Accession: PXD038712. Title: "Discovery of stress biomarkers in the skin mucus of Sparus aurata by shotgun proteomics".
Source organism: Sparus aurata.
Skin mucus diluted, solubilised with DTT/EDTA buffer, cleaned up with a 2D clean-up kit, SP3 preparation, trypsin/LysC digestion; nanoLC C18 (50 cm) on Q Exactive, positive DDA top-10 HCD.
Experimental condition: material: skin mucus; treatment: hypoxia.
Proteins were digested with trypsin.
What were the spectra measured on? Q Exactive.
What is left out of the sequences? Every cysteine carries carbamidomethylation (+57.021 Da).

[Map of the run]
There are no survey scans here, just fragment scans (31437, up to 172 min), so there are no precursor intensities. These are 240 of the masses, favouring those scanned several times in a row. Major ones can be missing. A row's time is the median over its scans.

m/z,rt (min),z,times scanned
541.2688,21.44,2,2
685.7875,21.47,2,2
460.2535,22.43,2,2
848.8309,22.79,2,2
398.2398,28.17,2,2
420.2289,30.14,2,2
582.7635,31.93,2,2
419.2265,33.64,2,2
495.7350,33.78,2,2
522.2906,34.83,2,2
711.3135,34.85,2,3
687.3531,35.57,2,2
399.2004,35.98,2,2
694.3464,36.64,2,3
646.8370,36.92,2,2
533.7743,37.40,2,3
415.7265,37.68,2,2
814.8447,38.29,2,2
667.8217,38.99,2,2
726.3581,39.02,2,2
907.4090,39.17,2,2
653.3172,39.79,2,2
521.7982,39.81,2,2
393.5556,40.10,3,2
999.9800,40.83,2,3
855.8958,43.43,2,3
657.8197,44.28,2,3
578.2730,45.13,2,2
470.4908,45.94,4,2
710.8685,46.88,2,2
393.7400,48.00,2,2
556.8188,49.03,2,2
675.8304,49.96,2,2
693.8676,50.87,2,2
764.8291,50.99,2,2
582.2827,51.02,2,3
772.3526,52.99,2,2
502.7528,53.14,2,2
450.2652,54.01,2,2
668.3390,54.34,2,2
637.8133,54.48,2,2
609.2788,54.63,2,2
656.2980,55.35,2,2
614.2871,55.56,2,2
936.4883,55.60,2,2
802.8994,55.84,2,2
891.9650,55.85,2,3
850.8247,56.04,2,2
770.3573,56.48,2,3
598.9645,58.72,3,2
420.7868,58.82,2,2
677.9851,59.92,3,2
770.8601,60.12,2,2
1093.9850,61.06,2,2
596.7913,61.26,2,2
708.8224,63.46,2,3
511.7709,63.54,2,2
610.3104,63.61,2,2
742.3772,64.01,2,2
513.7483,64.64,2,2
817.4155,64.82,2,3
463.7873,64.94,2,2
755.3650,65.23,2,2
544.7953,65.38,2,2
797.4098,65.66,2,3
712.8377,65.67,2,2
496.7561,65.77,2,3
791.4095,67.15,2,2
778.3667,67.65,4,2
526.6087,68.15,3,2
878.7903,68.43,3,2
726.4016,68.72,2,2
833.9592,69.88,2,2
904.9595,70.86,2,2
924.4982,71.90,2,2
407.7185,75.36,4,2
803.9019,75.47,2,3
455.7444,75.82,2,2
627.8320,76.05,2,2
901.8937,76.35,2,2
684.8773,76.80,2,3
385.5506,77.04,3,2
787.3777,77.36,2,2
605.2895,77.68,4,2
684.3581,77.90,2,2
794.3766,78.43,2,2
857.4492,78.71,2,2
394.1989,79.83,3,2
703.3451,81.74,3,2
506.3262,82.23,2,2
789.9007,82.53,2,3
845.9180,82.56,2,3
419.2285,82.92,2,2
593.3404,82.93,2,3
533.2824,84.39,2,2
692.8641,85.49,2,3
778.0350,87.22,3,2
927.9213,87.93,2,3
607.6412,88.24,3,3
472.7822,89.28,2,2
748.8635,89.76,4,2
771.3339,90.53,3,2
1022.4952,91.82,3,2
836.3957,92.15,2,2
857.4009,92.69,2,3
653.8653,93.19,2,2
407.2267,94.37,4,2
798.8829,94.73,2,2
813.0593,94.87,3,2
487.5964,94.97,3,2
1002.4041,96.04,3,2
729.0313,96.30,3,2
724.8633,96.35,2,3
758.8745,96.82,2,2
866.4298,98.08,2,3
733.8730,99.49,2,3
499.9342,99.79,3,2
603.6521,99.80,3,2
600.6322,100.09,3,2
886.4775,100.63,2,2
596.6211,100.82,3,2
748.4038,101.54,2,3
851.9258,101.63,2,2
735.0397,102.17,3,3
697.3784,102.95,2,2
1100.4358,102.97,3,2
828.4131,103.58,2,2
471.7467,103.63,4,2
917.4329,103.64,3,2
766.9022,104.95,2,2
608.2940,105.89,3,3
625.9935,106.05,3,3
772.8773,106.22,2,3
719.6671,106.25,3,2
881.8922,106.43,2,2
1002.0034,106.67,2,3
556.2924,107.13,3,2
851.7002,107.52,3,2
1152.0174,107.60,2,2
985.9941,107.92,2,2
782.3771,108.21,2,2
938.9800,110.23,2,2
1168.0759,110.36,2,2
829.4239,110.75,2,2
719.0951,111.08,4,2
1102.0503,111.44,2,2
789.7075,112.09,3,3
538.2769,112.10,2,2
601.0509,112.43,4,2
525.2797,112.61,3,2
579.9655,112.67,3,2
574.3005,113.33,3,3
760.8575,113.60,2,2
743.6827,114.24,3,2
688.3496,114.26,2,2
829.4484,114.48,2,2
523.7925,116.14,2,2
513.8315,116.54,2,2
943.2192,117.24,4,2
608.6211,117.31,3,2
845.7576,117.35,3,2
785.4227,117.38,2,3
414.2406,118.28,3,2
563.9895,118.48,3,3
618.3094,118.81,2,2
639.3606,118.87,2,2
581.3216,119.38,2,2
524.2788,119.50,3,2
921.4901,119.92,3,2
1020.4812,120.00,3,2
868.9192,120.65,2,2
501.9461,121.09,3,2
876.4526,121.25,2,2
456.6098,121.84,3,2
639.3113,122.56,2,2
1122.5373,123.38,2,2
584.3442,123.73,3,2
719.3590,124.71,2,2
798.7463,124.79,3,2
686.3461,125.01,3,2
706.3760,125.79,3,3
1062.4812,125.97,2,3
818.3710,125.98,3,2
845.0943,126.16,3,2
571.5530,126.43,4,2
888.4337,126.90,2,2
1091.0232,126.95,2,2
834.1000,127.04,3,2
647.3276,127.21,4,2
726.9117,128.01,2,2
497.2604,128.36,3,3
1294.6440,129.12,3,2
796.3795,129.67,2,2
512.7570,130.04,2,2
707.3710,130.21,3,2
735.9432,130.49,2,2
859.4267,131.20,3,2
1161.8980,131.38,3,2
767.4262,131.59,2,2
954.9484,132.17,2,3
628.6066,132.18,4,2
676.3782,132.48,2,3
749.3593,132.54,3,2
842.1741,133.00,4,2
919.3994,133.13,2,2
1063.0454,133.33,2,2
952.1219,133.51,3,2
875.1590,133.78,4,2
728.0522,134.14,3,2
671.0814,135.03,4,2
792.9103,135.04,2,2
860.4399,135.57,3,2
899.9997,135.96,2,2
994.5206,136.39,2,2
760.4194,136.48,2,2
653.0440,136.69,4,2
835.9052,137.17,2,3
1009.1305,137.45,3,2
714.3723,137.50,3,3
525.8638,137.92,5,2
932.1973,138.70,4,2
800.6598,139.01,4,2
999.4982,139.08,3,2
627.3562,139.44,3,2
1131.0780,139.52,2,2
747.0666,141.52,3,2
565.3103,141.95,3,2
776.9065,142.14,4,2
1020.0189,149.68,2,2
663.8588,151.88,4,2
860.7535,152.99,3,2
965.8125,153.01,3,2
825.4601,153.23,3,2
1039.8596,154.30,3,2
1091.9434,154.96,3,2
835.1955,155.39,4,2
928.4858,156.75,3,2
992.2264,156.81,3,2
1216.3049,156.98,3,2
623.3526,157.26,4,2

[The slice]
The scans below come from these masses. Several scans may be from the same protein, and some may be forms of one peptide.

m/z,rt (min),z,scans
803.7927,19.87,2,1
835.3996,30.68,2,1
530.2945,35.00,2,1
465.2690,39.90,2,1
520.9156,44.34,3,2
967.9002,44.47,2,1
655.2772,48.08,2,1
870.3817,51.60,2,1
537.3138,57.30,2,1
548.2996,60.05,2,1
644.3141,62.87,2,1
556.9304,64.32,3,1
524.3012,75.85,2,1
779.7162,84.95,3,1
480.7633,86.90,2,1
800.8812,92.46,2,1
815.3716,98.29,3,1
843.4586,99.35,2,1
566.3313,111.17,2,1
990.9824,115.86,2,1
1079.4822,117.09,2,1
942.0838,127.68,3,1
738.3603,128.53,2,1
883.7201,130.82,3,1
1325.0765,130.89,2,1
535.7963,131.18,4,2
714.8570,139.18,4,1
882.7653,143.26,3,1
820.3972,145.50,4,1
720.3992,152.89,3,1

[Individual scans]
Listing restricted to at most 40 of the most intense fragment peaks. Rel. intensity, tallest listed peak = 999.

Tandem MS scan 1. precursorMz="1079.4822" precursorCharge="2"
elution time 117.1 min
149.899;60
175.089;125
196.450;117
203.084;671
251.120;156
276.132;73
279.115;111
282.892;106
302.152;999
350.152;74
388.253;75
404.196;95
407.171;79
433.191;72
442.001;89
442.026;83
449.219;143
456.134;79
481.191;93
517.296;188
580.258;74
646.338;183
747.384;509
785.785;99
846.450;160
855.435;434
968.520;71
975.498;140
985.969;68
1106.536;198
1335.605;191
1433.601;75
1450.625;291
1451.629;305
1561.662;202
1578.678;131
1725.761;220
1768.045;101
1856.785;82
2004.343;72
Ions assigned: 388.253 -> y3 +QLK, 517.296 -> y4 +E, 646.338 -> y5 +E, 747.384 -> y6 +T, 846.450 -> y7 +V, 975.498 -> y8 +E, 1106.536 -> y9 +M, 1335.605 -> y11 +ND, 1450.625 -> y12 +D, 1578.678 -> y13 +Q, 1725.761 -> y14 +F, 1856.785 -> y15 +M, 203.084 -> b2 +MA, 302.152 -> b3 +V, 433.191 -> b4 +M, 580.258 -> b5 +F, 1433.601 -> y12-NH3, 1561.662 -> y13-NH3, 175.089 -> a2, 251.120 -> internal-MF-CO, 276.132 -> internal-FQ, 279.115 -> internal-MF, 407.171 -> internal-MFQ, 449.219 -> internal-AVMF, 1451.629 -> y12 isotope
Putative peptide: MAVMFQDNDMEVTEEQLK
Chance of being right: 99%
From: Mono-ADP ribosylhydrolase 2 (macrod2, A0A671YPJ0)

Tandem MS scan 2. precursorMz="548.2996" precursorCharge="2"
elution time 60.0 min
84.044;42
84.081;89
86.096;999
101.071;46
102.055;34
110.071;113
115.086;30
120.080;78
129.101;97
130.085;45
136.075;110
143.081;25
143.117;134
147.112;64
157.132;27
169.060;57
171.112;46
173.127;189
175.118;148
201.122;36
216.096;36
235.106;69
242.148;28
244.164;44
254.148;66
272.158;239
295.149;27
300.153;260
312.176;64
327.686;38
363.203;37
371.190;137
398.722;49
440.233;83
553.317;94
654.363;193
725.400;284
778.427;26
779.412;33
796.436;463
Ions assigned: 175.118 -> y1 +R, 312.176 -> y2 +H, 440.233 -> y3 +Q, 553.317 -> y4 +L, 654.363 -> y5 +T, 327.686 -> y5 2+, 725.400 -> y6 +A, 363.203 -> y6 2+, 796.436 -> y7 +A, 398.722 -> y7 2+, 300.153 -> b3 +(ac)-SGI, 371.190 -> b4 +A, 295.149 -> y2-NH3, 778.427 -> y7-H2O, 779.412 -> y7-NH3, 169.060 -> b2-H2O, 102.055 -> a1, 272.158 -> a3, 115.086 -> internal-AA-CO, 143.081 -> internal-AA, 143.117 -> internal-GI-CO, 171.112 -> internal-GI, 242.148 -> internal-LQ, 84.044 -> Imm-Q-NH3, 86.096 -> Imm-L/I, 101.071 -> Imm-Q, 110.071 -> Imm-H
Putative peptide: (ac)-SGIAATLQHR
Chance of being right: 99%
From: Calpain-2 catalytic subunit (LOC115597147, A0A671YMV5)

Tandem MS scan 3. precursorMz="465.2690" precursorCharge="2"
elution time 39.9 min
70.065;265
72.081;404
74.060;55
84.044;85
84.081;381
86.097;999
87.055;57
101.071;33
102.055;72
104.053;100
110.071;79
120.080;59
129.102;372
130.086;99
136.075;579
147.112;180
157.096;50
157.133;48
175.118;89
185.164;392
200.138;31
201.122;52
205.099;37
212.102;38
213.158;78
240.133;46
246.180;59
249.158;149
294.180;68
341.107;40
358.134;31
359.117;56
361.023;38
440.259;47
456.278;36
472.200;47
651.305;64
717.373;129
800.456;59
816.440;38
Ions assigned: 147.112 -> y1 +K, 246.180 -> y2 +V, 717.373 -> y6, 816.440 -> y7 +V, 213.158 -> b2 +LV, 129.102 -> y1-H2O, 130.086 -> y1-NH3, 456.278 -> y4-NH3, 185.164 -> a2, 341.107 -> internal-EDN-H2O, 359.117 -> internal-EDN, 472.200 -> internal-EDNL, 72.081 -> Imm-V, 84.044 -> Imm-E-H2O, 84.081 -> Imm-K-NH3, 86.097 -> Imm-L/I, 87.055 -> Imm-N, 102.055 -> Imm-E
Putative peptide: LVEDNLVK
Chance of being right: 99%
From: Catenin alpha-1 (ctnna1, A0A671TZE5)

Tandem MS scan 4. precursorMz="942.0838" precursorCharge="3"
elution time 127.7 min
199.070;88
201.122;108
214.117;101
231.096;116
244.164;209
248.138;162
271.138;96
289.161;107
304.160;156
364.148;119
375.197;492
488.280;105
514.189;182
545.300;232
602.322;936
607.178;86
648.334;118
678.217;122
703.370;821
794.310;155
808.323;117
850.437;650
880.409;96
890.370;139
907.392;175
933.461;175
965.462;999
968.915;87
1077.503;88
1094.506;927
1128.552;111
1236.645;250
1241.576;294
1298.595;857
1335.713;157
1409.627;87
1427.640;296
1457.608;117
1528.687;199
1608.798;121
Ions assigned: 304.160 -> y2 +ER, 375.197 -> y3 +A, 488.280 -> y4 +I, 545.300 -> y5 +G, 602.322 -> y6 +G, 703.370 -> y7 +T, 850.437 -> y8 +F, 965.462 -> y9 +D, 1094.506 -> y10 +E, 1241.576 -> y11 +F, 1298.595 -> y12 +G, 1427.640 -> y13 +E, 1528.687 -> y14 +T, 214.117 -> b2 +VN, 271.138 -> b3 +G, 794.310 -> b7, 907.392 -> b8 +L, 1409.627 -> y13-H2O, 890.370 -> b8-NH3, 201.122 -> internal-LS, 231.096 -> internal-TE, 364.148 -> internal-YEA
Putative peptide: VNGCYEALSGGSTTEGFEDFTGGIAER
Chance of being right: 99%
From: Calpain-2 catalytic subunit (LOC115597147, A0A671YMV5)

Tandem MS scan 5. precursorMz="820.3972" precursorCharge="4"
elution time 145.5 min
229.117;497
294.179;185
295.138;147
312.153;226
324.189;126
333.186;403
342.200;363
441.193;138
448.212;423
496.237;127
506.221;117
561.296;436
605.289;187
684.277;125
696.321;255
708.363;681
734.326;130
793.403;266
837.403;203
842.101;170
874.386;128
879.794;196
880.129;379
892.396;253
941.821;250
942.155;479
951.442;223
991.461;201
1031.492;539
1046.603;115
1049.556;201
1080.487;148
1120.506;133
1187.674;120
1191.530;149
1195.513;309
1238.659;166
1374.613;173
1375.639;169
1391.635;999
Ions assigned: 333.186 -> y3 +ASR, 448.212 -> y4 +D, 561.296 -> y5 +I, 708.363 -> y6 +F, 837.403 -> y7 +E, 951.442 -> y8 +N, 1080.487 -> y9 +E, 1195.513 -> y10 +D, 1391.635 -> y12 +PV, 696.321 -> y12 2+, 506.221 -> b4, 605.289 -> b5 +V, 734.326 -> b6 +E, 892.396 -> b8 +SA, 991.461 -> b9 +V, 1120.506 -> b10 +E, 1374.613 -> y12-NH3, 874.386 -> b8-H2O, 229.117 -> internal-VE, 312.153 -> internal-PVD, 441.193 -> internal-PVDE, 684.277 -> internal-PVDENE
Putative peptide: FTEQVESAVEALSANPTLPVDENEFIDASR
Chance of being right: 99%
From: Catenin alpha-1 (ctnna1, A0A671TZE5)

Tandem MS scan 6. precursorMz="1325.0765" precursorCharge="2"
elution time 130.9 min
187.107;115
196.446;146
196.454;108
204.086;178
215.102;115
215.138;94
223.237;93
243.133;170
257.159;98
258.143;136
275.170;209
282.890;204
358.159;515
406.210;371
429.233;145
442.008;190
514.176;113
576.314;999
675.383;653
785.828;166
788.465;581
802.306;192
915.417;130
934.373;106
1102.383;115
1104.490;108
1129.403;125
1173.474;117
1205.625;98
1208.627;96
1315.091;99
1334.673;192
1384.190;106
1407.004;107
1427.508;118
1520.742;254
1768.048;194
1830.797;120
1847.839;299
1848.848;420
Ions assigned: 275.170 -> y2 +QK, 406.210 -> y3 +M, 576.314 -> y5 +GL, 675.383 -> y6 +V, 788.465 -> y7 +I, 1205.625 -> y11, 1334.673 -> y12 +E, 1520.742 -> y14 +GE, 1847.839 -> y17 +PDD, 243.133 -> b2 +LE, 358.159 -> b3 +D, 802.306 -> b7, 1129.403 -> b10 +PDD, 257.159 -> y2-H2O, 258.143 -> y2-NH3, 915.417 -> y17-H2O 2+, 215.138 -> a2, 187.107 -> internal-DV-CO, 215.102 -> internal-DV, 514.176 -> internal-PDDGE, 1848.848 -> y17 isotope
Putative peptide: LEDVDDDPDDGEEGCTVIVGLMQK
Chance of being right: 90%
From: Calpain-2 catalytic subunit (LOC115597147, A0A671YMV5)

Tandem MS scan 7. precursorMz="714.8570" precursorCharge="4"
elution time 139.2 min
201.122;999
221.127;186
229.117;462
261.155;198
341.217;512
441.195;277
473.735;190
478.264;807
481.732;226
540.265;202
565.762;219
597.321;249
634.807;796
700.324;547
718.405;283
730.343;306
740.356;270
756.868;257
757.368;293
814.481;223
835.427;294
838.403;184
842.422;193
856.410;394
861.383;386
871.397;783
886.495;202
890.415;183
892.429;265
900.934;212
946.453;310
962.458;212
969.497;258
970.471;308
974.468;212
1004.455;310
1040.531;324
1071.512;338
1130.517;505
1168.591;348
Ions assigned: 261.155 -> y2 +NK, 890.415 -> y8, 1004.455 -> y9 +N, 1040.531 -> b9, 634.807 -> b11 2+ +NN, 700.324 -> b12 2+ +M, 756.868 -> b13 2+ +L, 757.368 -> b13 2+ isotope
Putative peptide: FRGHLDNISNNMLIGAVNSENDAINK
Chance of being right: 90%
From: Aconitate hydratase, mitochondrial (ACO2, A0A671U1I2)

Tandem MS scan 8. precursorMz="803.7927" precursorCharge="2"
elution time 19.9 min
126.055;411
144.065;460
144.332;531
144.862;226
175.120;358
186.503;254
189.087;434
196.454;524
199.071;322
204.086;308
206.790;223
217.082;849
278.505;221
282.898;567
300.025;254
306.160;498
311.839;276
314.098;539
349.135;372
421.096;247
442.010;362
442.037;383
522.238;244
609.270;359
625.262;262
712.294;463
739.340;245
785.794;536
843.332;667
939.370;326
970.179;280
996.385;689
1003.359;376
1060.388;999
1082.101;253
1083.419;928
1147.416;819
Ions assigned: 175.120 -> y1 +R, 625.262 -> y5, 712.294 -> y6 +S, 843.332 -> y7 +M, 1003.359 -> y8 +C, 1060.388 -> y9 +G, 1147.416 -> y10 +S, 217.082 -> b2 +DT, 939.370 -> y8-CH4SO, 996.385 -> y9-CH4SO, 1083.419 -> y10-CH4SO, 199.071 -> b2-H2O, 314.098 -> b3-H2O, 189.087 -> a2
Putative peptide: DTDQSGCMSSSEM(ox)R
Chance of being right: 90%
Could also be: DTDQSGCM(ox)SSSEMR (prob. 5%)
From: Calpain-2 catalytic subunit (LOC115597147, A0A671YMV5)

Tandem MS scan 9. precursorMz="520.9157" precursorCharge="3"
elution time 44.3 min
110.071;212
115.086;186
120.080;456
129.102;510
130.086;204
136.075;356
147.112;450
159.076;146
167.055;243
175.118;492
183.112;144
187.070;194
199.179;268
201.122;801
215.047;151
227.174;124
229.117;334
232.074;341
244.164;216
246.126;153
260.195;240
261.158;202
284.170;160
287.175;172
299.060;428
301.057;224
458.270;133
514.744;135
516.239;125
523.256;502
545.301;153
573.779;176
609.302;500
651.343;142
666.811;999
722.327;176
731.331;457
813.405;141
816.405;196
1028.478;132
Ions assigned: 175.118 -> y1 +R, 287.175 -> y4 2+ +RLE, 523.256 -> y8 2+, 573.779 -> y9 2+ +T, 609.302 -> y10 2+ +A, 666.811 -> y11 2+ +D, 731.331 -> y12 2+ +E, 229.117 -> b2 +VE, 1028.478 -> y8-NH3, 514.744 -> y8-NH3 2+, 722.327 -> y12-H2O 2+, 201.122 -> a2, 159.076 -> internal-DA-CO, 187.070 -> internal-DA
Putative peptide: VEDATPMEDRLER
Chance of being right: 99%
From: Prolyl endopeptidase (PREP, A0A671WEK2)

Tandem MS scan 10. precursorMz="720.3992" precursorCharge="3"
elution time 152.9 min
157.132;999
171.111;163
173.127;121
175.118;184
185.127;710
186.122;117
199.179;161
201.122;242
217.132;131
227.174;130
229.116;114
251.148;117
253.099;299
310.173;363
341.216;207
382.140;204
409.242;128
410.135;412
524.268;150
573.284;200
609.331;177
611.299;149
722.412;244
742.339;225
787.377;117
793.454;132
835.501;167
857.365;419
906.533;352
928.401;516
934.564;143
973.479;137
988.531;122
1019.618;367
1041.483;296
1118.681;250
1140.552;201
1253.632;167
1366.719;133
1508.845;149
Ions assigned: 310.173 -> y2 +YK, 409.242 -> y3 +V, 524.268 -> y4 +D, 611.299 -> y5 +S, 742.339 -> y6 +M, 857.365 -> y7 +D, 928.401 -> y8 +A, 1041.483 -> y9 +L, 1140.552 -> y10 +V, 1253.632 -> y11 +L, 1366.719 -> y12 +L, 185.127 -> b2 +AL, 793.454 -> b8, 906.533 -> b9 +L, 1019.618 -> b10 +L, 1118.681 -> b11 +V, 157.132 -> a2, 171.111 -> internal-AV, 173.127 -> internal-LS-CO, 199.179 -> internal-LL-CO, 201.122 -> internal-LS, 227.174 -> internal-LL, 251.148 -> internal-HL
Putative peptide: ALLSAVTHLLVLADMSDVYK
Chance of being right: 99%
From: Catenin alpha-1 (ctnna1, A0A671TZE5)

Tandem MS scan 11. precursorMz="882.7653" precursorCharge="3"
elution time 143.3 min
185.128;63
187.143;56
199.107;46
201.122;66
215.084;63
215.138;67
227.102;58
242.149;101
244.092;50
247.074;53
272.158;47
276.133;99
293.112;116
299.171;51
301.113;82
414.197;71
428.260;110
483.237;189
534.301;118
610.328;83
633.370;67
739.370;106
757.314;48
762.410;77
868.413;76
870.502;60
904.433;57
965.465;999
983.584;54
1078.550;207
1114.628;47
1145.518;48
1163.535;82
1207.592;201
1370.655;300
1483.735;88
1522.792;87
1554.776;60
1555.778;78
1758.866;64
Ions assigned: 610.328 -> y5, 739.370 -> y6 +E, 868.413 -> y7 +E, 965.465 -> y8 +P, 483.237 -> y8 2+, 1078.550 -> y9 +L, 1207.592 -> y10 +E, 1370.655 -> y11 +Y, 1483.735 -> y12 +I, 1554.776 -> y13 +A, 1758.866 -> y15 +GF, 299.171 -> b3 +LGQ, 414.197 -> b4 +D, 1163.535 -> b11, 757.314 -> b7-H2O, 1145.518 -> b11-H2O, 185.128 -> internal-AI, 187.143 -> internal-TI-CO, 199.107 -> internal-PE-CO, 215.138 -> internal-TI, 227.102 -> internal-PE, 244.092 -> internal-QD, 247.074 -> internal-DM, 272.158 -> internal-TIG, 276.133 -> internal-GFA, 293.112 -> internal-YE, 301.113 -> internal-GQD, 1555.778 -> y13 isotope
Putative peptide: LGQDMETIGFAIYELPEEYSGKR
Chance of being right: 99%
From: Calpain-2 catalytic subunit (LOC115597147, A0A671YMV5)
Apparently also in the isolation window: IQYSSAMLESLLPGVR (2+), giving 242.149 -> b2, 428.260 -> y4, 870.502 -> y8, 983.584 -> y9, 1114.628 -> y10, 1522.792 -> y14

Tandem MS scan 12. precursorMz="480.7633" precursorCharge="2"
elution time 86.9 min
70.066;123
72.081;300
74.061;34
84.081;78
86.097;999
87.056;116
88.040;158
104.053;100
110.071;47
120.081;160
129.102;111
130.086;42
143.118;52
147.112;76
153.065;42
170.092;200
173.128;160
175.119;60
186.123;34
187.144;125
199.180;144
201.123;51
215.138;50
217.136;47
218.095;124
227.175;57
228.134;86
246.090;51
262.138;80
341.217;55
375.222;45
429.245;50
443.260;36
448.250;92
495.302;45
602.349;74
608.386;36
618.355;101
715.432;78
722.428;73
Ions assigned: 147.112 -> y1 +K, 262.138 -> y2 +D, 375.222 -> y3 +L, 602.349 -> y5 +NL, 715.432 -> y6 +I, 246.090 -> b2 +NM, 129.102 -> y1-H2O, 130.086 -> y1-NH3, 87.056 -> a1, 218.095 -> a2, 199.180 -> internal-LL-CO, 227.175 -> internal-LL, 228.134 -> internal-IN, 341.217 -> internal-INL, 84.081 -> Imm-K-NH3, 86.097 -> Imm-L/I, 88.040 -> Imm-D, 104.053 -> Imm-M
Putative peptide: NMINLLDK
Chance of being right: 99%
From: Calpain-2 catalytic subunit (LOC115597147, A0A671YMV5)

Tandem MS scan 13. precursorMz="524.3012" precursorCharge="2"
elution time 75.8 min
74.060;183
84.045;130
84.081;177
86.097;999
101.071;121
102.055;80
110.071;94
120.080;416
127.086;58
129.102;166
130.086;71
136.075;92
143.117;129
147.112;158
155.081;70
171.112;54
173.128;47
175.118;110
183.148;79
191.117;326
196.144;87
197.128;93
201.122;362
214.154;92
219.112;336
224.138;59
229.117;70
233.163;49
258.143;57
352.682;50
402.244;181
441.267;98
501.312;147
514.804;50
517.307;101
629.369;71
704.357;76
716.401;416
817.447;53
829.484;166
Ions assigned: 175.118 -> y1 +R, 402.244 -> y4 +GLG, 501.312 -> y5 +V, 629.369 -> y6 +Q, 716.401 -> y7 +S, 829.484 -> y8 +I, 219.112 -> b2 +AF, 191.117 -> a2, 143.117 -> internal-GL-CO, 171.112 -> internal-GL, 173.128 -> internal-IS-CO, 201.122 -> internal-IS, 84.045 -> Imm-Q-NH3, 86.097 -> Imm-L/I, 101.071 -> Imm-Q, 120.080 -> Imm-F
Putative peptide: AFISQVGLGR
Chance of being right: 99%
From: peptidylprolyl isomerase (FKBP10, A0A671XTI6)

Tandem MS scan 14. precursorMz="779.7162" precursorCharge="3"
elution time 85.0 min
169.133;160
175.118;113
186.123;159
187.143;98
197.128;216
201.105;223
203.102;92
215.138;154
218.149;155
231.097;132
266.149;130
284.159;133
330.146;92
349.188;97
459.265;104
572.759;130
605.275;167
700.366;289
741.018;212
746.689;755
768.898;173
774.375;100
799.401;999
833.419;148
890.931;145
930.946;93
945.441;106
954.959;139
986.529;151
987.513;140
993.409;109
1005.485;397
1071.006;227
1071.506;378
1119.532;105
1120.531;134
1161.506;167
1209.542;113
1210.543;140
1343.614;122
Ions assigned: 218.149 -> y2 +AK, 349.188 -> y3 +M, 700.366 -> y12 2+, 768.898 -> y13 2+ +H, 833.419 -> y14 2+ +E, 890.931 -> y15 2+ +D, 954.959 -> y16 2+ +Q, 1005.485 -> y17 2+ +T, 1071.006 -> y18 2+ +M, 1119.532 -> y19 2+ +P, 746.689 -> y19 3+, 197.128 -> b2 +VP, 930.946 -> b16 2+, 169.133 -> a2, 330.146 -> internal-PMT, 1071.506 -> y18 2+ isotope
Putative peptide: VPMTQDEHPRPQTTLEQMAK
Chance of being right: 99%
From: 3-ketoacyl-CoA thiolase, mitochondrial (ACAA2, A0A0B4KJJ6)

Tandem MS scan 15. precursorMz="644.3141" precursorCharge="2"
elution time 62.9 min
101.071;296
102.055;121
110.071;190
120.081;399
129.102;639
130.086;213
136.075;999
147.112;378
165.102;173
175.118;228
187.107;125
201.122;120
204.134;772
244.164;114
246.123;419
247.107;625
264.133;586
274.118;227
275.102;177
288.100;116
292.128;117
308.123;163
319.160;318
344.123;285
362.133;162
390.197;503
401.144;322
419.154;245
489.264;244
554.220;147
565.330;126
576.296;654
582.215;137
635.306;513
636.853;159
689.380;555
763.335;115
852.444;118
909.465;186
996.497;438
Ions assigned: 147.112 -> y1 +K, 204.134 -> y2 +G, 319.160 -> y3 +D, 390.197 -> y4 +A, 489.264 -> y5 +V, 576.296 -> y6 +S, 689.380 -> y7 +L, 852.444 -> y8 +Y, 909.465 -> y9 +G, 996.497 -> y10 +S, 292.128 -> b2 +QY, 129.102 -> y1-H2O, 130.086 -> y1-NH3, 187.107 -> y2-NH3, 274.118 -> b2-H2O, 275.102 -> b2-NH3, 362.133 -> b3-NH3, 419.154 -> b4-NH3, 582.215 -> b5-NH3, 101.071 -> a1, 264.133 -> a2, 635.306 -> p-H2O 2+, 201.122 -> internal-LS, 308.123 -> internal-YSG, 136.075 -> Imm-Y
Putative peptide: QYSGYLSVADGK
Chance of being right: 99%
From: Carboxypeptidase (ctsa, A0A671V0U9)

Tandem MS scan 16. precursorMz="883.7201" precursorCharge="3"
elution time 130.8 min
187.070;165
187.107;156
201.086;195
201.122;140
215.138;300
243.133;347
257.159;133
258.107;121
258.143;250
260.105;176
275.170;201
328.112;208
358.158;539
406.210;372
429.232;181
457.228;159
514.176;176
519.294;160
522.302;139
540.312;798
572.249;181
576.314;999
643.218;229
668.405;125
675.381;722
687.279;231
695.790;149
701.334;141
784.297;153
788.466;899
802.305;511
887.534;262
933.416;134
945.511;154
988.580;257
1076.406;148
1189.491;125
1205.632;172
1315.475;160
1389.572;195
The same neutral mass as scan 6, in a different charge state and at about the same time. Recurring here: that scan's b3, b7, y2, y3, y5, y6, y7 and y11.
Ions assigned: 275.170 -> y2 +QK, 406.210 -> y3 +M, 519.294 -> y4 +L, 576.314 -> y5 +G, 675.381 -> y6 +V, 788.466 -> y7 +I, 887.534 -> y8 +V, 988.580 -> y9 +T, 1205.632 -> y11 +GC, 243.133 -> b2 +LE, 358.158 -> b3 +D, 457.228 -> b4 +V, 572.249 -> b5 +D, 687.279 -> b6 +D, 802.305 -> b7 +D, 1315.475 -> b12, 257.159 -> y2-H2O, 258.143 -> y2-NH3, 784.297 -> b7-H2O, 215.138 -> a2, 429.232 -> a4, 187.070 -> internal-GE, 201.122 -> internal-TV, 260.105 -> internal-MQ, 328.112 -> internal-DDP, 514.176 -> internal-PDDGE, 643.218 -> internal-PDDGEE
Putative peptide: LEDVDDDPDDGEEGCTVIVGLMQK
Chance of being right: 99%
From: Calpain-2 catalytic subunit (LOC115597147, A0A671YMV5)

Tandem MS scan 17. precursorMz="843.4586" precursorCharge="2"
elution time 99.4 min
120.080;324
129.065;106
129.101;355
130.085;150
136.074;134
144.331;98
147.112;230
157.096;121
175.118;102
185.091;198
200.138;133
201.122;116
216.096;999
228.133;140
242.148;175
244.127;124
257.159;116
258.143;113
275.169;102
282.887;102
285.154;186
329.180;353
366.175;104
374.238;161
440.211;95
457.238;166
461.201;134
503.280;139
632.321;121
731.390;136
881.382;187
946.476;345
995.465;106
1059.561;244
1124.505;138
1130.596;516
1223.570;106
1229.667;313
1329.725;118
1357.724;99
Ions assigned: 147.112 -> y1 +K, 275.169 -> y2 +Q, 374.238 -> y3 +V, 503.280 -> y4 +E, 632.321 -> y5 +E, 731.390 -> y6 +V, 946.476 -> y8 +SQ, 1059.561 -> y9 +L, 1130.596 -> y10 +A, 1229.667 -> y11 +V, 1357.724 -> y12 +Q, 216.096 -> b2 +TN, 329.180 -> b3 +I, 457.238 -> b4 +Q, 129.101 -> y1-H2O, 130.085 -> y1-NH3, 257.159 -> y2-H2O, 258.143 -> y2-NH3, 440.211 -> b4-NH3, 200.138 -> internal-NI-CO, 201.122 -> internal-LS, 228.133 -> internal-NI, 242.148 -> internal-IQ
Putative peptide: TNIQVALSQVEEVQK
Chance of being right: 99%
From: Direct IAP-binding protein with low pI (LOC115566482, A0A671YJA3)

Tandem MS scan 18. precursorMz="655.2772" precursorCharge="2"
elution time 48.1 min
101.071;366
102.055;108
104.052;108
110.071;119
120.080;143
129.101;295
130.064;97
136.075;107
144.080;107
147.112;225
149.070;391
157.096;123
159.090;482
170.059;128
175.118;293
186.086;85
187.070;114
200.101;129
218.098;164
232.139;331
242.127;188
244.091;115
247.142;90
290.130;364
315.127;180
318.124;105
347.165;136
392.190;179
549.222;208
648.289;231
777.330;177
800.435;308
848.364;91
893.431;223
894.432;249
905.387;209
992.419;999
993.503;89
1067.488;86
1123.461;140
Ions assigned: 175.118 -> y1 +R, 232.139 -> y2 +G, 347.165 -> y3 +D, 549.222 -> y5 +SD, 648.289 -> y6 +V, 777.330 -> y7 +E, 905.387 -> y9 +GA, 992.419 -> y10 +S, 1123.461 -> y11 +M, 318.124 -> b2 +WM, 290.130 -> a2, 102.055 -> Imm-E, 104.052 -> Imm-M, 159.090 -> Imm-W
Putative peptide: WMSGAEVSDDGR
Chance of being right: 99%
From: Prolyl endopeptidase (PREP, A0A671WEK2)

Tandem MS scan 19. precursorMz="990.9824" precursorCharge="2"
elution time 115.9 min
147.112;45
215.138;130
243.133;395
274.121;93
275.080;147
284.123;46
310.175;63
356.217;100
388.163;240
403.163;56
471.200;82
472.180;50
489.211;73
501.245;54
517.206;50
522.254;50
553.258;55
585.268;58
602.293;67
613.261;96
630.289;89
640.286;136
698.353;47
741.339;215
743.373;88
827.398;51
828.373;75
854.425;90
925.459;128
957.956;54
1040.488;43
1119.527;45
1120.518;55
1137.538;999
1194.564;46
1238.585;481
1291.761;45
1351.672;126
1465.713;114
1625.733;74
Ions assigned: 147.112 -> y1 +K, 310.175 -> y2 +Y, 553.258 -> y4 +NE, 640.286 -> y5 +S, 741.339 -> y6 +T, 854.425 -> y7 +L, 925.459 -> y8 +A, 1040.488 -> y9 +D, 1137.538 -> y10 +P, 1238.585 -> y11 +T, 1351.672 -> y12 +L, 1465.713 -> y13 +N, 1625.733 -> y14 +C, 243.133 -> b2 +LE, 356.217 -> b3 +I, 630.289 -> b5 +CN, 743.373 -> b6 +L, 1119.527 -> y10-H2O, 1120.518 -> y10-NH3, 613.261 -> b5-NH3, 827.398 -> b7-NH3, 215.138 -> a2, 602.293 -> a5, 274.121 -> internal-IC, 275.080 -> internal-CN, 284.123 -> internal-PDA, 388.163 -> internal-ICN, 403.163 -> internal-EIC, 489.211 -> internal-CNLT, 501.245 -> internal-ICNL, 517.206 -> internal-EICN
Putative peptide: LEICNLTPDALTSNEYK
Chance of being right: 99%
From: Calpain-2 catalytic subunit (LOC115597147, A0A671YMV5)

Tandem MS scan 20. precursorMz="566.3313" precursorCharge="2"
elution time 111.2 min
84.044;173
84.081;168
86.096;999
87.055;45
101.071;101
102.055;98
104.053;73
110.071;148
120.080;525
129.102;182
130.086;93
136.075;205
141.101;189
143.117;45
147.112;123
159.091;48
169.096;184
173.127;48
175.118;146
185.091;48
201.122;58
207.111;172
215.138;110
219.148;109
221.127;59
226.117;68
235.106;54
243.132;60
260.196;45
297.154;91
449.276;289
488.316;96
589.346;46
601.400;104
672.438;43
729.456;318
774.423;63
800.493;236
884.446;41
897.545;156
Ions assigned: 175.118 -> y1 +R, 488.316 -> y4 +LSI, 601.400 -> y5 +I, 672.438 -> y6 +A, 729.456 -> y7 +G, 800.493 -> y8 +A, 897.545 -> y9 +P, 449.276 -> y9 2+, 235.106 -> b2 +FS, 207.111 -> a2, 141.101 -> internal-PA-CO, 169.096 -> internal-PA, 173.127 -> internal-LS-CO, 185.091 -> internal-SP, 201.122 -> internal-LS, 226.117 -> internal-PAG, 297.154 -> internal-PAGA, 86.096 -> Imm-L/I, 120.080 -> Imm-F
Putative peptide: FSPAGAILSIR
Chance of being right: 99%
From: a variant or close relative of Polyadenylate-binding protein (pabpc1a, A0A671V875)

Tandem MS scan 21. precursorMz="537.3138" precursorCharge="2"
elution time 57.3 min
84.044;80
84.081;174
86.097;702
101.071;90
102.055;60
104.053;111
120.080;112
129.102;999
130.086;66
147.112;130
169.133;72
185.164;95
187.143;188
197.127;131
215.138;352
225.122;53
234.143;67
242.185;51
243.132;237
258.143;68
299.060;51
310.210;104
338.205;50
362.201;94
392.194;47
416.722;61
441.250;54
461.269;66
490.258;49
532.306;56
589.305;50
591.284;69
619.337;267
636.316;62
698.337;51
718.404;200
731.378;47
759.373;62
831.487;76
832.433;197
Ions assigned: 147.112 -> y1 +K, 234.143 -> y2 +S, 362.201 -> y4 +GA, 461.269 -> y5 +V, 532.306 -> y6 +A, 619.337 -> y7 +S, 718.404 -> y8 +V, 831.487 -> y9 +I, 243.132 -> b2 +EL, 129.102 -> y1-H2O, 130.086 -> y1-NH3, 258.143 -> y6-NH3 2+, 225.122 -> b2-H2O, 338.205 -> b3-H2O, 102.055 -> a1, 215.138 -> a2, 84.044 -> Imm-E-H2O, 84.081 -> Imm-K-NH3, 86.097 -> Imm-L/I
Putative peptide: ELIVSAVGASK
Chance of being right: 99%
From: H15 domain-containing protein (LOC115593594, A0A671TSE9)

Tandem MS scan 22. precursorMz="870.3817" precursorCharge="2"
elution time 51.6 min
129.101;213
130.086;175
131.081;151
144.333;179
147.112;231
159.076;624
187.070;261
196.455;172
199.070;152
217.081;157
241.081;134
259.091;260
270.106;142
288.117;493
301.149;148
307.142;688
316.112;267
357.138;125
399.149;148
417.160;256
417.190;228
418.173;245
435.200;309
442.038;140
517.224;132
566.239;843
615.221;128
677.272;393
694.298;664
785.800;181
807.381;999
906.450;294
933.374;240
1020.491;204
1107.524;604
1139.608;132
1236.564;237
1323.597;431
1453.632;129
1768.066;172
Ions assigned: 147.112 -> y1 +K, 307.142 -> y2 +C, 435.200 -> y3 +Q, 566.239 -> y4 +M, 694.298 -> y5 +Q, 807.381 -> y6 +L, 906.450 -> y7 +V, 1020.491 -> y8 +N, 1107.524 -> y9 +S, 1236.564 -> y10 +E, 1323.597 -> y11 +S, 159.076 -> b2 +TG, 288.117 -> b3 +E, 417.160 -> b4 +E, 933.374 -> b9, 129.101 -> y1-H2O, 130.086 -> y1-NH3, 417.190 -> y3-H2O, 418.173 -> y3-NH3, 677.272 -> y5-NH3, 270.106 -> b3-H2O, 399.149 -> b4-H2O, 615.221 -> b6-H2O, 131.081 -> a2, 187.070 -> internal-GE, 199.070 -> internal-ES-H2O, 217.081 -> internal-ES, 241.081 -> internal-EE-H2O, 259.091 -> internal-EE, 301.149 -> internal-SNV, 316.112 -> internal-GEE
Putative peptide: TGEESESNVLQMQCK
Chance of being right: 99%
From: Ran-binding protein 3 (RANBP3, A0A671YWR8)

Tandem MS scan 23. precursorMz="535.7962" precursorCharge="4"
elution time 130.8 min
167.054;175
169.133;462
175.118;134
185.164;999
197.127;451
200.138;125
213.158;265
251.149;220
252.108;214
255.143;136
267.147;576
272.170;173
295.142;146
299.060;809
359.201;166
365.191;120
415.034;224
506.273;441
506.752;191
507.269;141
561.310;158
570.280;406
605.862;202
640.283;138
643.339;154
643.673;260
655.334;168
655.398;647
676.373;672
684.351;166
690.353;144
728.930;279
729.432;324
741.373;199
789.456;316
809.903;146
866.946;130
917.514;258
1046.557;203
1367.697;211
Ions assigned: 175.118 -> y1 +R, 272.170 -> y2 +P, 359.201 -> y3 +S, 506.273 -> y4 +F, 676.373 -> y6 +GI, 789.456 -> y7 +I, 917.514 -> y8 +Q, 1046.557 -> y9 +E, 1367.697 -> y12 +PSH, 684.351 -> y12 2+, 741.373 -> y13 2+ +N, 809.903 -> y14 2+ +H, 643.339 -> y17 3+ +PVL, 213.158 -> b2 +VL, 255.143 -> y2-NH3, 185.164 -> a2, 169.133 -> internal-PV-CO, 197.127 -> internal-PV, 251.149 -> internal-LH, 252.108 -> internal-HN, 365.191 -> internal-LHN, 561.310 -> internal-PVLHN, 643.673 -> y17 3+ isotope
Putative peptide: VLPVLHNPSHEQIGIFSPR
Chance of being right: 99%
From: Aminopeptidase (erap2, A0A671VS60)

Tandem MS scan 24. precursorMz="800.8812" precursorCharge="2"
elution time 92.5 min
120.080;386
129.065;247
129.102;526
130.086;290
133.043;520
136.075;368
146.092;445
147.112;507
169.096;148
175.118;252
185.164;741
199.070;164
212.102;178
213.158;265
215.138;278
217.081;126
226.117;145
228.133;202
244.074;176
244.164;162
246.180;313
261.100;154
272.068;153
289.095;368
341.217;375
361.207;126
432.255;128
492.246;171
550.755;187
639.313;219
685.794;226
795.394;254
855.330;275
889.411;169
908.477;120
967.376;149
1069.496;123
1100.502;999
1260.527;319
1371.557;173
Ions assigned: 147.112 -> y1 +K, 246.180 -> y2 +V, 361.207 -> y3 +D, 492.246 -> y4 +M, 639.313 -> y5 +F, 889.411 -> y7 +SY, 1100.502 -> y9 +PN, 550.755 -> y9 2+, 1260.527 -> y10 +C, 213.158 -> b2 +LV, 341.217 -> b3 +Q, 129.102 -> y1-H2O, 130.086 -> y1-NH3, 1371.557 -> y11-NH3, 685.794 -> y11-H2O 2+, 185.164 -> a2, 212.102 -> internal-PN, 228.133 -> internal-VQ, 261.100 -> internal-QC-CO, 289.095 -> internal-QC, 120.080 -> Imm-F, 133.043 -> Imm-C(cam), 136.075 -> Imm-Y
Putative peptide: LVQCPNSYFMDVK
Chance of being right: 99%
From: 40S ribosomal protein S27 (rps27.2, A0A671WDT8)

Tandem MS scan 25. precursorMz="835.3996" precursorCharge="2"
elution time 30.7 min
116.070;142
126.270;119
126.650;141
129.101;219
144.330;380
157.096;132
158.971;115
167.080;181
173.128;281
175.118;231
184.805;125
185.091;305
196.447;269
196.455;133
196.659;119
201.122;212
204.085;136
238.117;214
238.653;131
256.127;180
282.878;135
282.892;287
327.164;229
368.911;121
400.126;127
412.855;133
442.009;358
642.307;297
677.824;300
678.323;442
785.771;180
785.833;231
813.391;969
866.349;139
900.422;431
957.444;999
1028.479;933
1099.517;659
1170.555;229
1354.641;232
Ions assigned: 175.118 -> y1 +R, 813.391 -> y7, 900.422 -> y8 +S, 957.444 -> y9 +G, 1028.479 -> y10 +A, 1099.517 -> y11 +A, 1170.555 -> y12 +A, 1354.641 -> y14 +PS, 677.824 -> y14 2+, 201.122 -> b2 +SL, 642.307 -> b7, 173.128 -> a2, 157.096 -> internal-PS-CO, 167.080 -> internal-PS-H2O, 185.091 -> internal-PS, 238.117 -> internal-PSA-H2O, 256.127 -> internal-PSA, 327.164 -> internal-PSAA, 678.323 -> y14 2+ isotope
Putative peptide: SLDPSAAAGSPGQNQNR
Chance of being right: 99%
From: Coiled-coil domain containing 88A (CCDC88A, A0A671XZU5)

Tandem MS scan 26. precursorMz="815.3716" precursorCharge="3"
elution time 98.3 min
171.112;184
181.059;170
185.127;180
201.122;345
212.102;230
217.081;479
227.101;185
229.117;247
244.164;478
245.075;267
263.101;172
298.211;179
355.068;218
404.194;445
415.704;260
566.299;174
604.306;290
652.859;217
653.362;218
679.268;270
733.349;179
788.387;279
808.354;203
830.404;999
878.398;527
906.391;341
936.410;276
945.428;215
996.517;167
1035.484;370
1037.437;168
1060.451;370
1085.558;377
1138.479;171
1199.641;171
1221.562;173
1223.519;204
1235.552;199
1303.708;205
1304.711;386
Ions assigned: 244.164 -> y2 +PK, 404.194 -> y3 +C, 604.306 -> y5 +SI, 733.349 -> y6 +E, 830.404 -> y7 +P, 415.704 -> y7 2+, 945.428 -> y8 +D, 1060.451 -> y9 +D, 1223.519 -> y10 +Y, 245.075 -> b2 +DE, 808.354 -> b7, 936.410 -> b8 +Q, 1035.484 -> b9 +V, 1221.562 -> b10 +W, 217.081 -> a2, 201.122 -> internal-SI, 227.101 -> internal-PE
Putative peptide: DEQGQIHQVWYDDPESICPK
Chance of being right: 90%
From: Di-N-acetylchitobiase (CTBS, A0A671YW26)

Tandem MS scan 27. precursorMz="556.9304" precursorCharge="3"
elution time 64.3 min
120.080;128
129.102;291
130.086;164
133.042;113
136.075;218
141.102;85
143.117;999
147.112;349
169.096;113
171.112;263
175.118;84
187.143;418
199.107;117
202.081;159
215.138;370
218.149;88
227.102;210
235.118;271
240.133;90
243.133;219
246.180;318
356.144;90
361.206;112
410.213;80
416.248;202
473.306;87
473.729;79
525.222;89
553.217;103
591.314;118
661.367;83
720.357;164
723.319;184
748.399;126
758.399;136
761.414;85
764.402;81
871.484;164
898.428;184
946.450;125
Ions assigned: 147.112 -> y1 +K, 246.180 -> y2 +V, 361.206 -> y3 +D, 591.314 -> y5 +MV, 720.357 -> y6 +E, 946.450 -> y8 +PE, 473.729 -> y8 2+, 171.112 -> b2 +GL, 723.319 -> b7, 129.102 -> y1-H2O, 130.086 -> y1-NH3, 143.117 -> a2, 356.144 -> internal-PEE, 553.217 -> internal-PHSAC, 133.042 -> Imm-C(cam)
Putative peptide: GLPHSACPEEMVDVK
Chance of being right: 99%
From: Acyl-protein thioesterase 1 (LYPLA1, A0A671TV42)

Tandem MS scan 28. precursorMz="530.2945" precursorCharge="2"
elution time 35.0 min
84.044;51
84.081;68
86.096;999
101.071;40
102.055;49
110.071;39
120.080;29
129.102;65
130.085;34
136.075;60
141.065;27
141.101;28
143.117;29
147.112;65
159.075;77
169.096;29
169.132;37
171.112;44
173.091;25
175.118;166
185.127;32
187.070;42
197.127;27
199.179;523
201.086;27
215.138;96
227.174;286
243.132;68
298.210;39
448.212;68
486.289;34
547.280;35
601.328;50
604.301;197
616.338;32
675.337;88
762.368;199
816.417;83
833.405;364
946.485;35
Ions assigned: 175.118 -> y1 +R, 448.212 -> y4 +SAD, 547.280 -> y5 +V, 604.301 -> y6 +G, 675.337 -> y7 +A, 762.368 -> y8 +S, 833.405 -> y9 +A, 946.485 -> y10 +L, 227.174 -> b2 +LL, 298.210 -> b3 +A, 199.179 -> a2, 141.065 -> internal-AS-H2O, 159.075 -> internal-AS, 185.127 -> internal-LA, 187.070 -> internal-AD, 86.096 -> Imm-L/I
Putative peptide: LLASAGVSADR
Chance of being right: 99%
From: Isoamyl acetate-hydrolyzing esterase 1 homolog (IAH1, A0A671YQR7)

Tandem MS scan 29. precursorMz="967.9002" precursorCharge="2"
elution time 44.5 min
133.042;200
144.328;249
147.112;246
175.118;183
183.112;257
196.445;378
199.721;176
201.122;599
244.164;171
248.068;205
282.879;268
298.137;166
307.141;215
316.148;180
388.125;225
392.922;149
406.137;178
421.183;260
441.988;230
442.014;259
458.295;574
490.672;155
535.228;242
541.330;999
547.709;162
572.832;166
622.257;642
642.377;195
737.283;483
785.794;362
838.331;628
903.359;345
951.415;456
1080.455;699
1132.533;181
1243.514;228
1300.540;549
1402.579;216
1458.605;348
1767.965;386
Ions assigned: none made
Putative peptide: no reliable match
Several fragments fit a peptide of similar m/z: EVSCGTGYELTDSNNCK (2+), giving 147.112 -> y1, 307.141 -> y2, 316.148 -> b3, 535.228 -> y4, 622.257 -> y5, 737.283 -> y6, 838.331 -> y7, 951.415 -> y8, 1300.540 -> y11

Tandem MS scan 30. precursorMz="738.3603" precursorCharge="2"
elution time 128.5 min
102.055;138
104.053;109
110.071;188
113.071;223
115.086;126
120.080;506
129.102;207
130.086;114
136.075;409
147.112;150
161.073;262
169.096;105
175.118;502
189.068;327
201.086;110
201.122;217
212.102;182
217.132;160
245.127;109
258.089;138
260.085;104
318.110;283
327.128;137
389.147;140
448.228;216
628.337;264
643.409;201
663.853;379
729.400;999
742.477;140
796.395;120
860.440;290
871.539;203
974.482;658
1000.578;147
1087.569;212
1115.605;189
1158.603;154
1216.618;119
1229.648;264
Ions assigned: 175.118 -> y1 +R, 448.228 -> y3 +SW, 729.400 -> y6 +PAI, 860.440 -> y7 +M, 974.482 -> y8 +N, 1087.569 -> y9 +L, 1158.603 -> y10 +A, 189.068 -> b2 +GM, 318.110 -> b3 +E, 389.147 -> b4 +A, 161.073 -> a2, 169.096 -> internal-PA, 201.086 -> internal-EA, 201.122 -> internal-IS, 102.055 -> Imm-E, 104.053 -> Imm-M
Putative peptide: GMEALNMPAISWR
Chance of being right: 99%
From: Catenin alpha-1 (ctnna1, A0A671TZE5)

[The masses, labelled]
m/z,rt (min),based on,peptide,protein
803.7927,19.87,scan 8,DTDQSGCMSSSEM(ox)R (site uncertain),Calpain-2 catalytic subunit (A0A671YMV5)
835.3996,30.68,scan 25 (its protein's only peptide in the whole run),SLDPSAAAGSPGQNQNR,CCDC88A (rests on one peptide)
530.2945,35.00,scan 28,LLASAGVSADR,IAH1
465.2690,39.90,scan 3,LVEDNLVK,ctnna1
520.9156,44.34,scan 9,VEDATPMEDRLER,PREP
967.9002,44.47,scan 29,unassigned,-
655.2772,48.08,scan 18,WMSGAEVSDDGR,PREP
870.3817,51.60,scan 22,TGEESESNVLQMQCK,RANBP3
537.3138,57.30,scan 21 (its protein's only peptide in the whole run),ELIVSAVGASK,H15 domain-containing protein (A0A671TSE9) (rests on one peptide)
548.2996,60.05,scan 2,(ac)-SGIAATLQHR,Calpain-2 catalytic subunit (A0A671YMV5)
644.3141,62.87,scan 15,QYSGYLSVADGK,ctsa
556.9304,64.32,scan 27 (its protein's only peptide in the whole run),GLPHSACPEEMVDVK,LYPLA1 (rests on one peptide)
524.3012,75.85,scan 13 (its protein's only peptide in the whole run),AFISQVGLGR,FKBP10 (rests on one peptide)
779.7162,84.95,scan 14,VPMTQDEHPRPQTTLEQMAK,ACAA2
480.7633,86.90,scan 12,NMINLLDK,Calpain-2 catalytic subunit (A0A671YMV5)
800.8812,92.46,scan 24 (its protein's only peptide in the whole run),LVQCPNSYFMDVK,rps27.2 (rests on one peptide)
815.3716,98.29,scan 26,DEQGQIHQVWYDDPESICPK,CTBS
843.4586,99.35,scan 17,TNIQVALSQVEEVQK,Direct IAP-binding protein with low pI (A0A671YJA3)
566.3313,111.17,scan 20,FSPAGAILSIR,a variant or close relative of pabpc1a
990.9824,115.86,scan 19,LEICNLTPDALTSNEYK,Calpain-2 catalytic subunit (A0A671YMV5)
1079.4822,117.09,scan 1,MAVMFQDNDMEVTEEQLK,macrod2
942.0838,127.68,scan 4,VNGCYEALSGGSTTEGFEDFTGGIAER,Calpain-2 catalytic subunit (A0A671YMV5)
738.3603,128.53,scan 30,GMEALNMPAISWR,ctnna1
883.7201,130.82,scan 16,LEDVDDDPDDGEEGCTVIVGLMQK,Calpain-2 catalytic subunit (A0A671YMV5)
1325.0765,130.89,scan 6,LEDVDDDPDDGEEGCTVIVGLMQK,Calpain-2 catalytic subunit (A0A671YMV5)
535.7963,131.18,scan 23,VLPVLHNPSHEQIGIFSPR,erap2
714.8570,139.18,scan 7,FRGHLDNISNNMLIGAVNSENDAINK,ACO2
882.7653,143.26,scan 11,LGQDMETIGFAIYELPEEYSGKR,Calpain-2 catalytic subunit (A0A671YMV5)
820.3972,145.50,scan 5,FTEQVESAVEALSANPTLPVDENEFIDASR,ctnna1
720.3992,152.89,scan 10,ALLSAVTHLLVLADMSDVYK,ctnna1

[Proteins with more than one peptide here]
- Scans 2, 4, 6, 8, 11, 12, 16 and 19: 7 peptides of Calpain-2 catalytic subunit (LOC115597147, A0A671YMV5). These scans cover residues 2-11, 188-214, 338-354, 391-414, 422-444, 579-586 and 615-628 of its 700 residues.
- Scans 3, 5, 10 and 30: 4 peptides of Catenin alpha-1 (ctnna1, A0A671TZE5). These scans cover residues 198-217, 224-231, 655-684 and 916-928 of its 975 residues.
- Scans 9 and 18: 2 peptides of Prolyl endopeptidase (PREP, A0A671WEK2). These scans cover residues 189-201 and 265-276 of its 741 residues.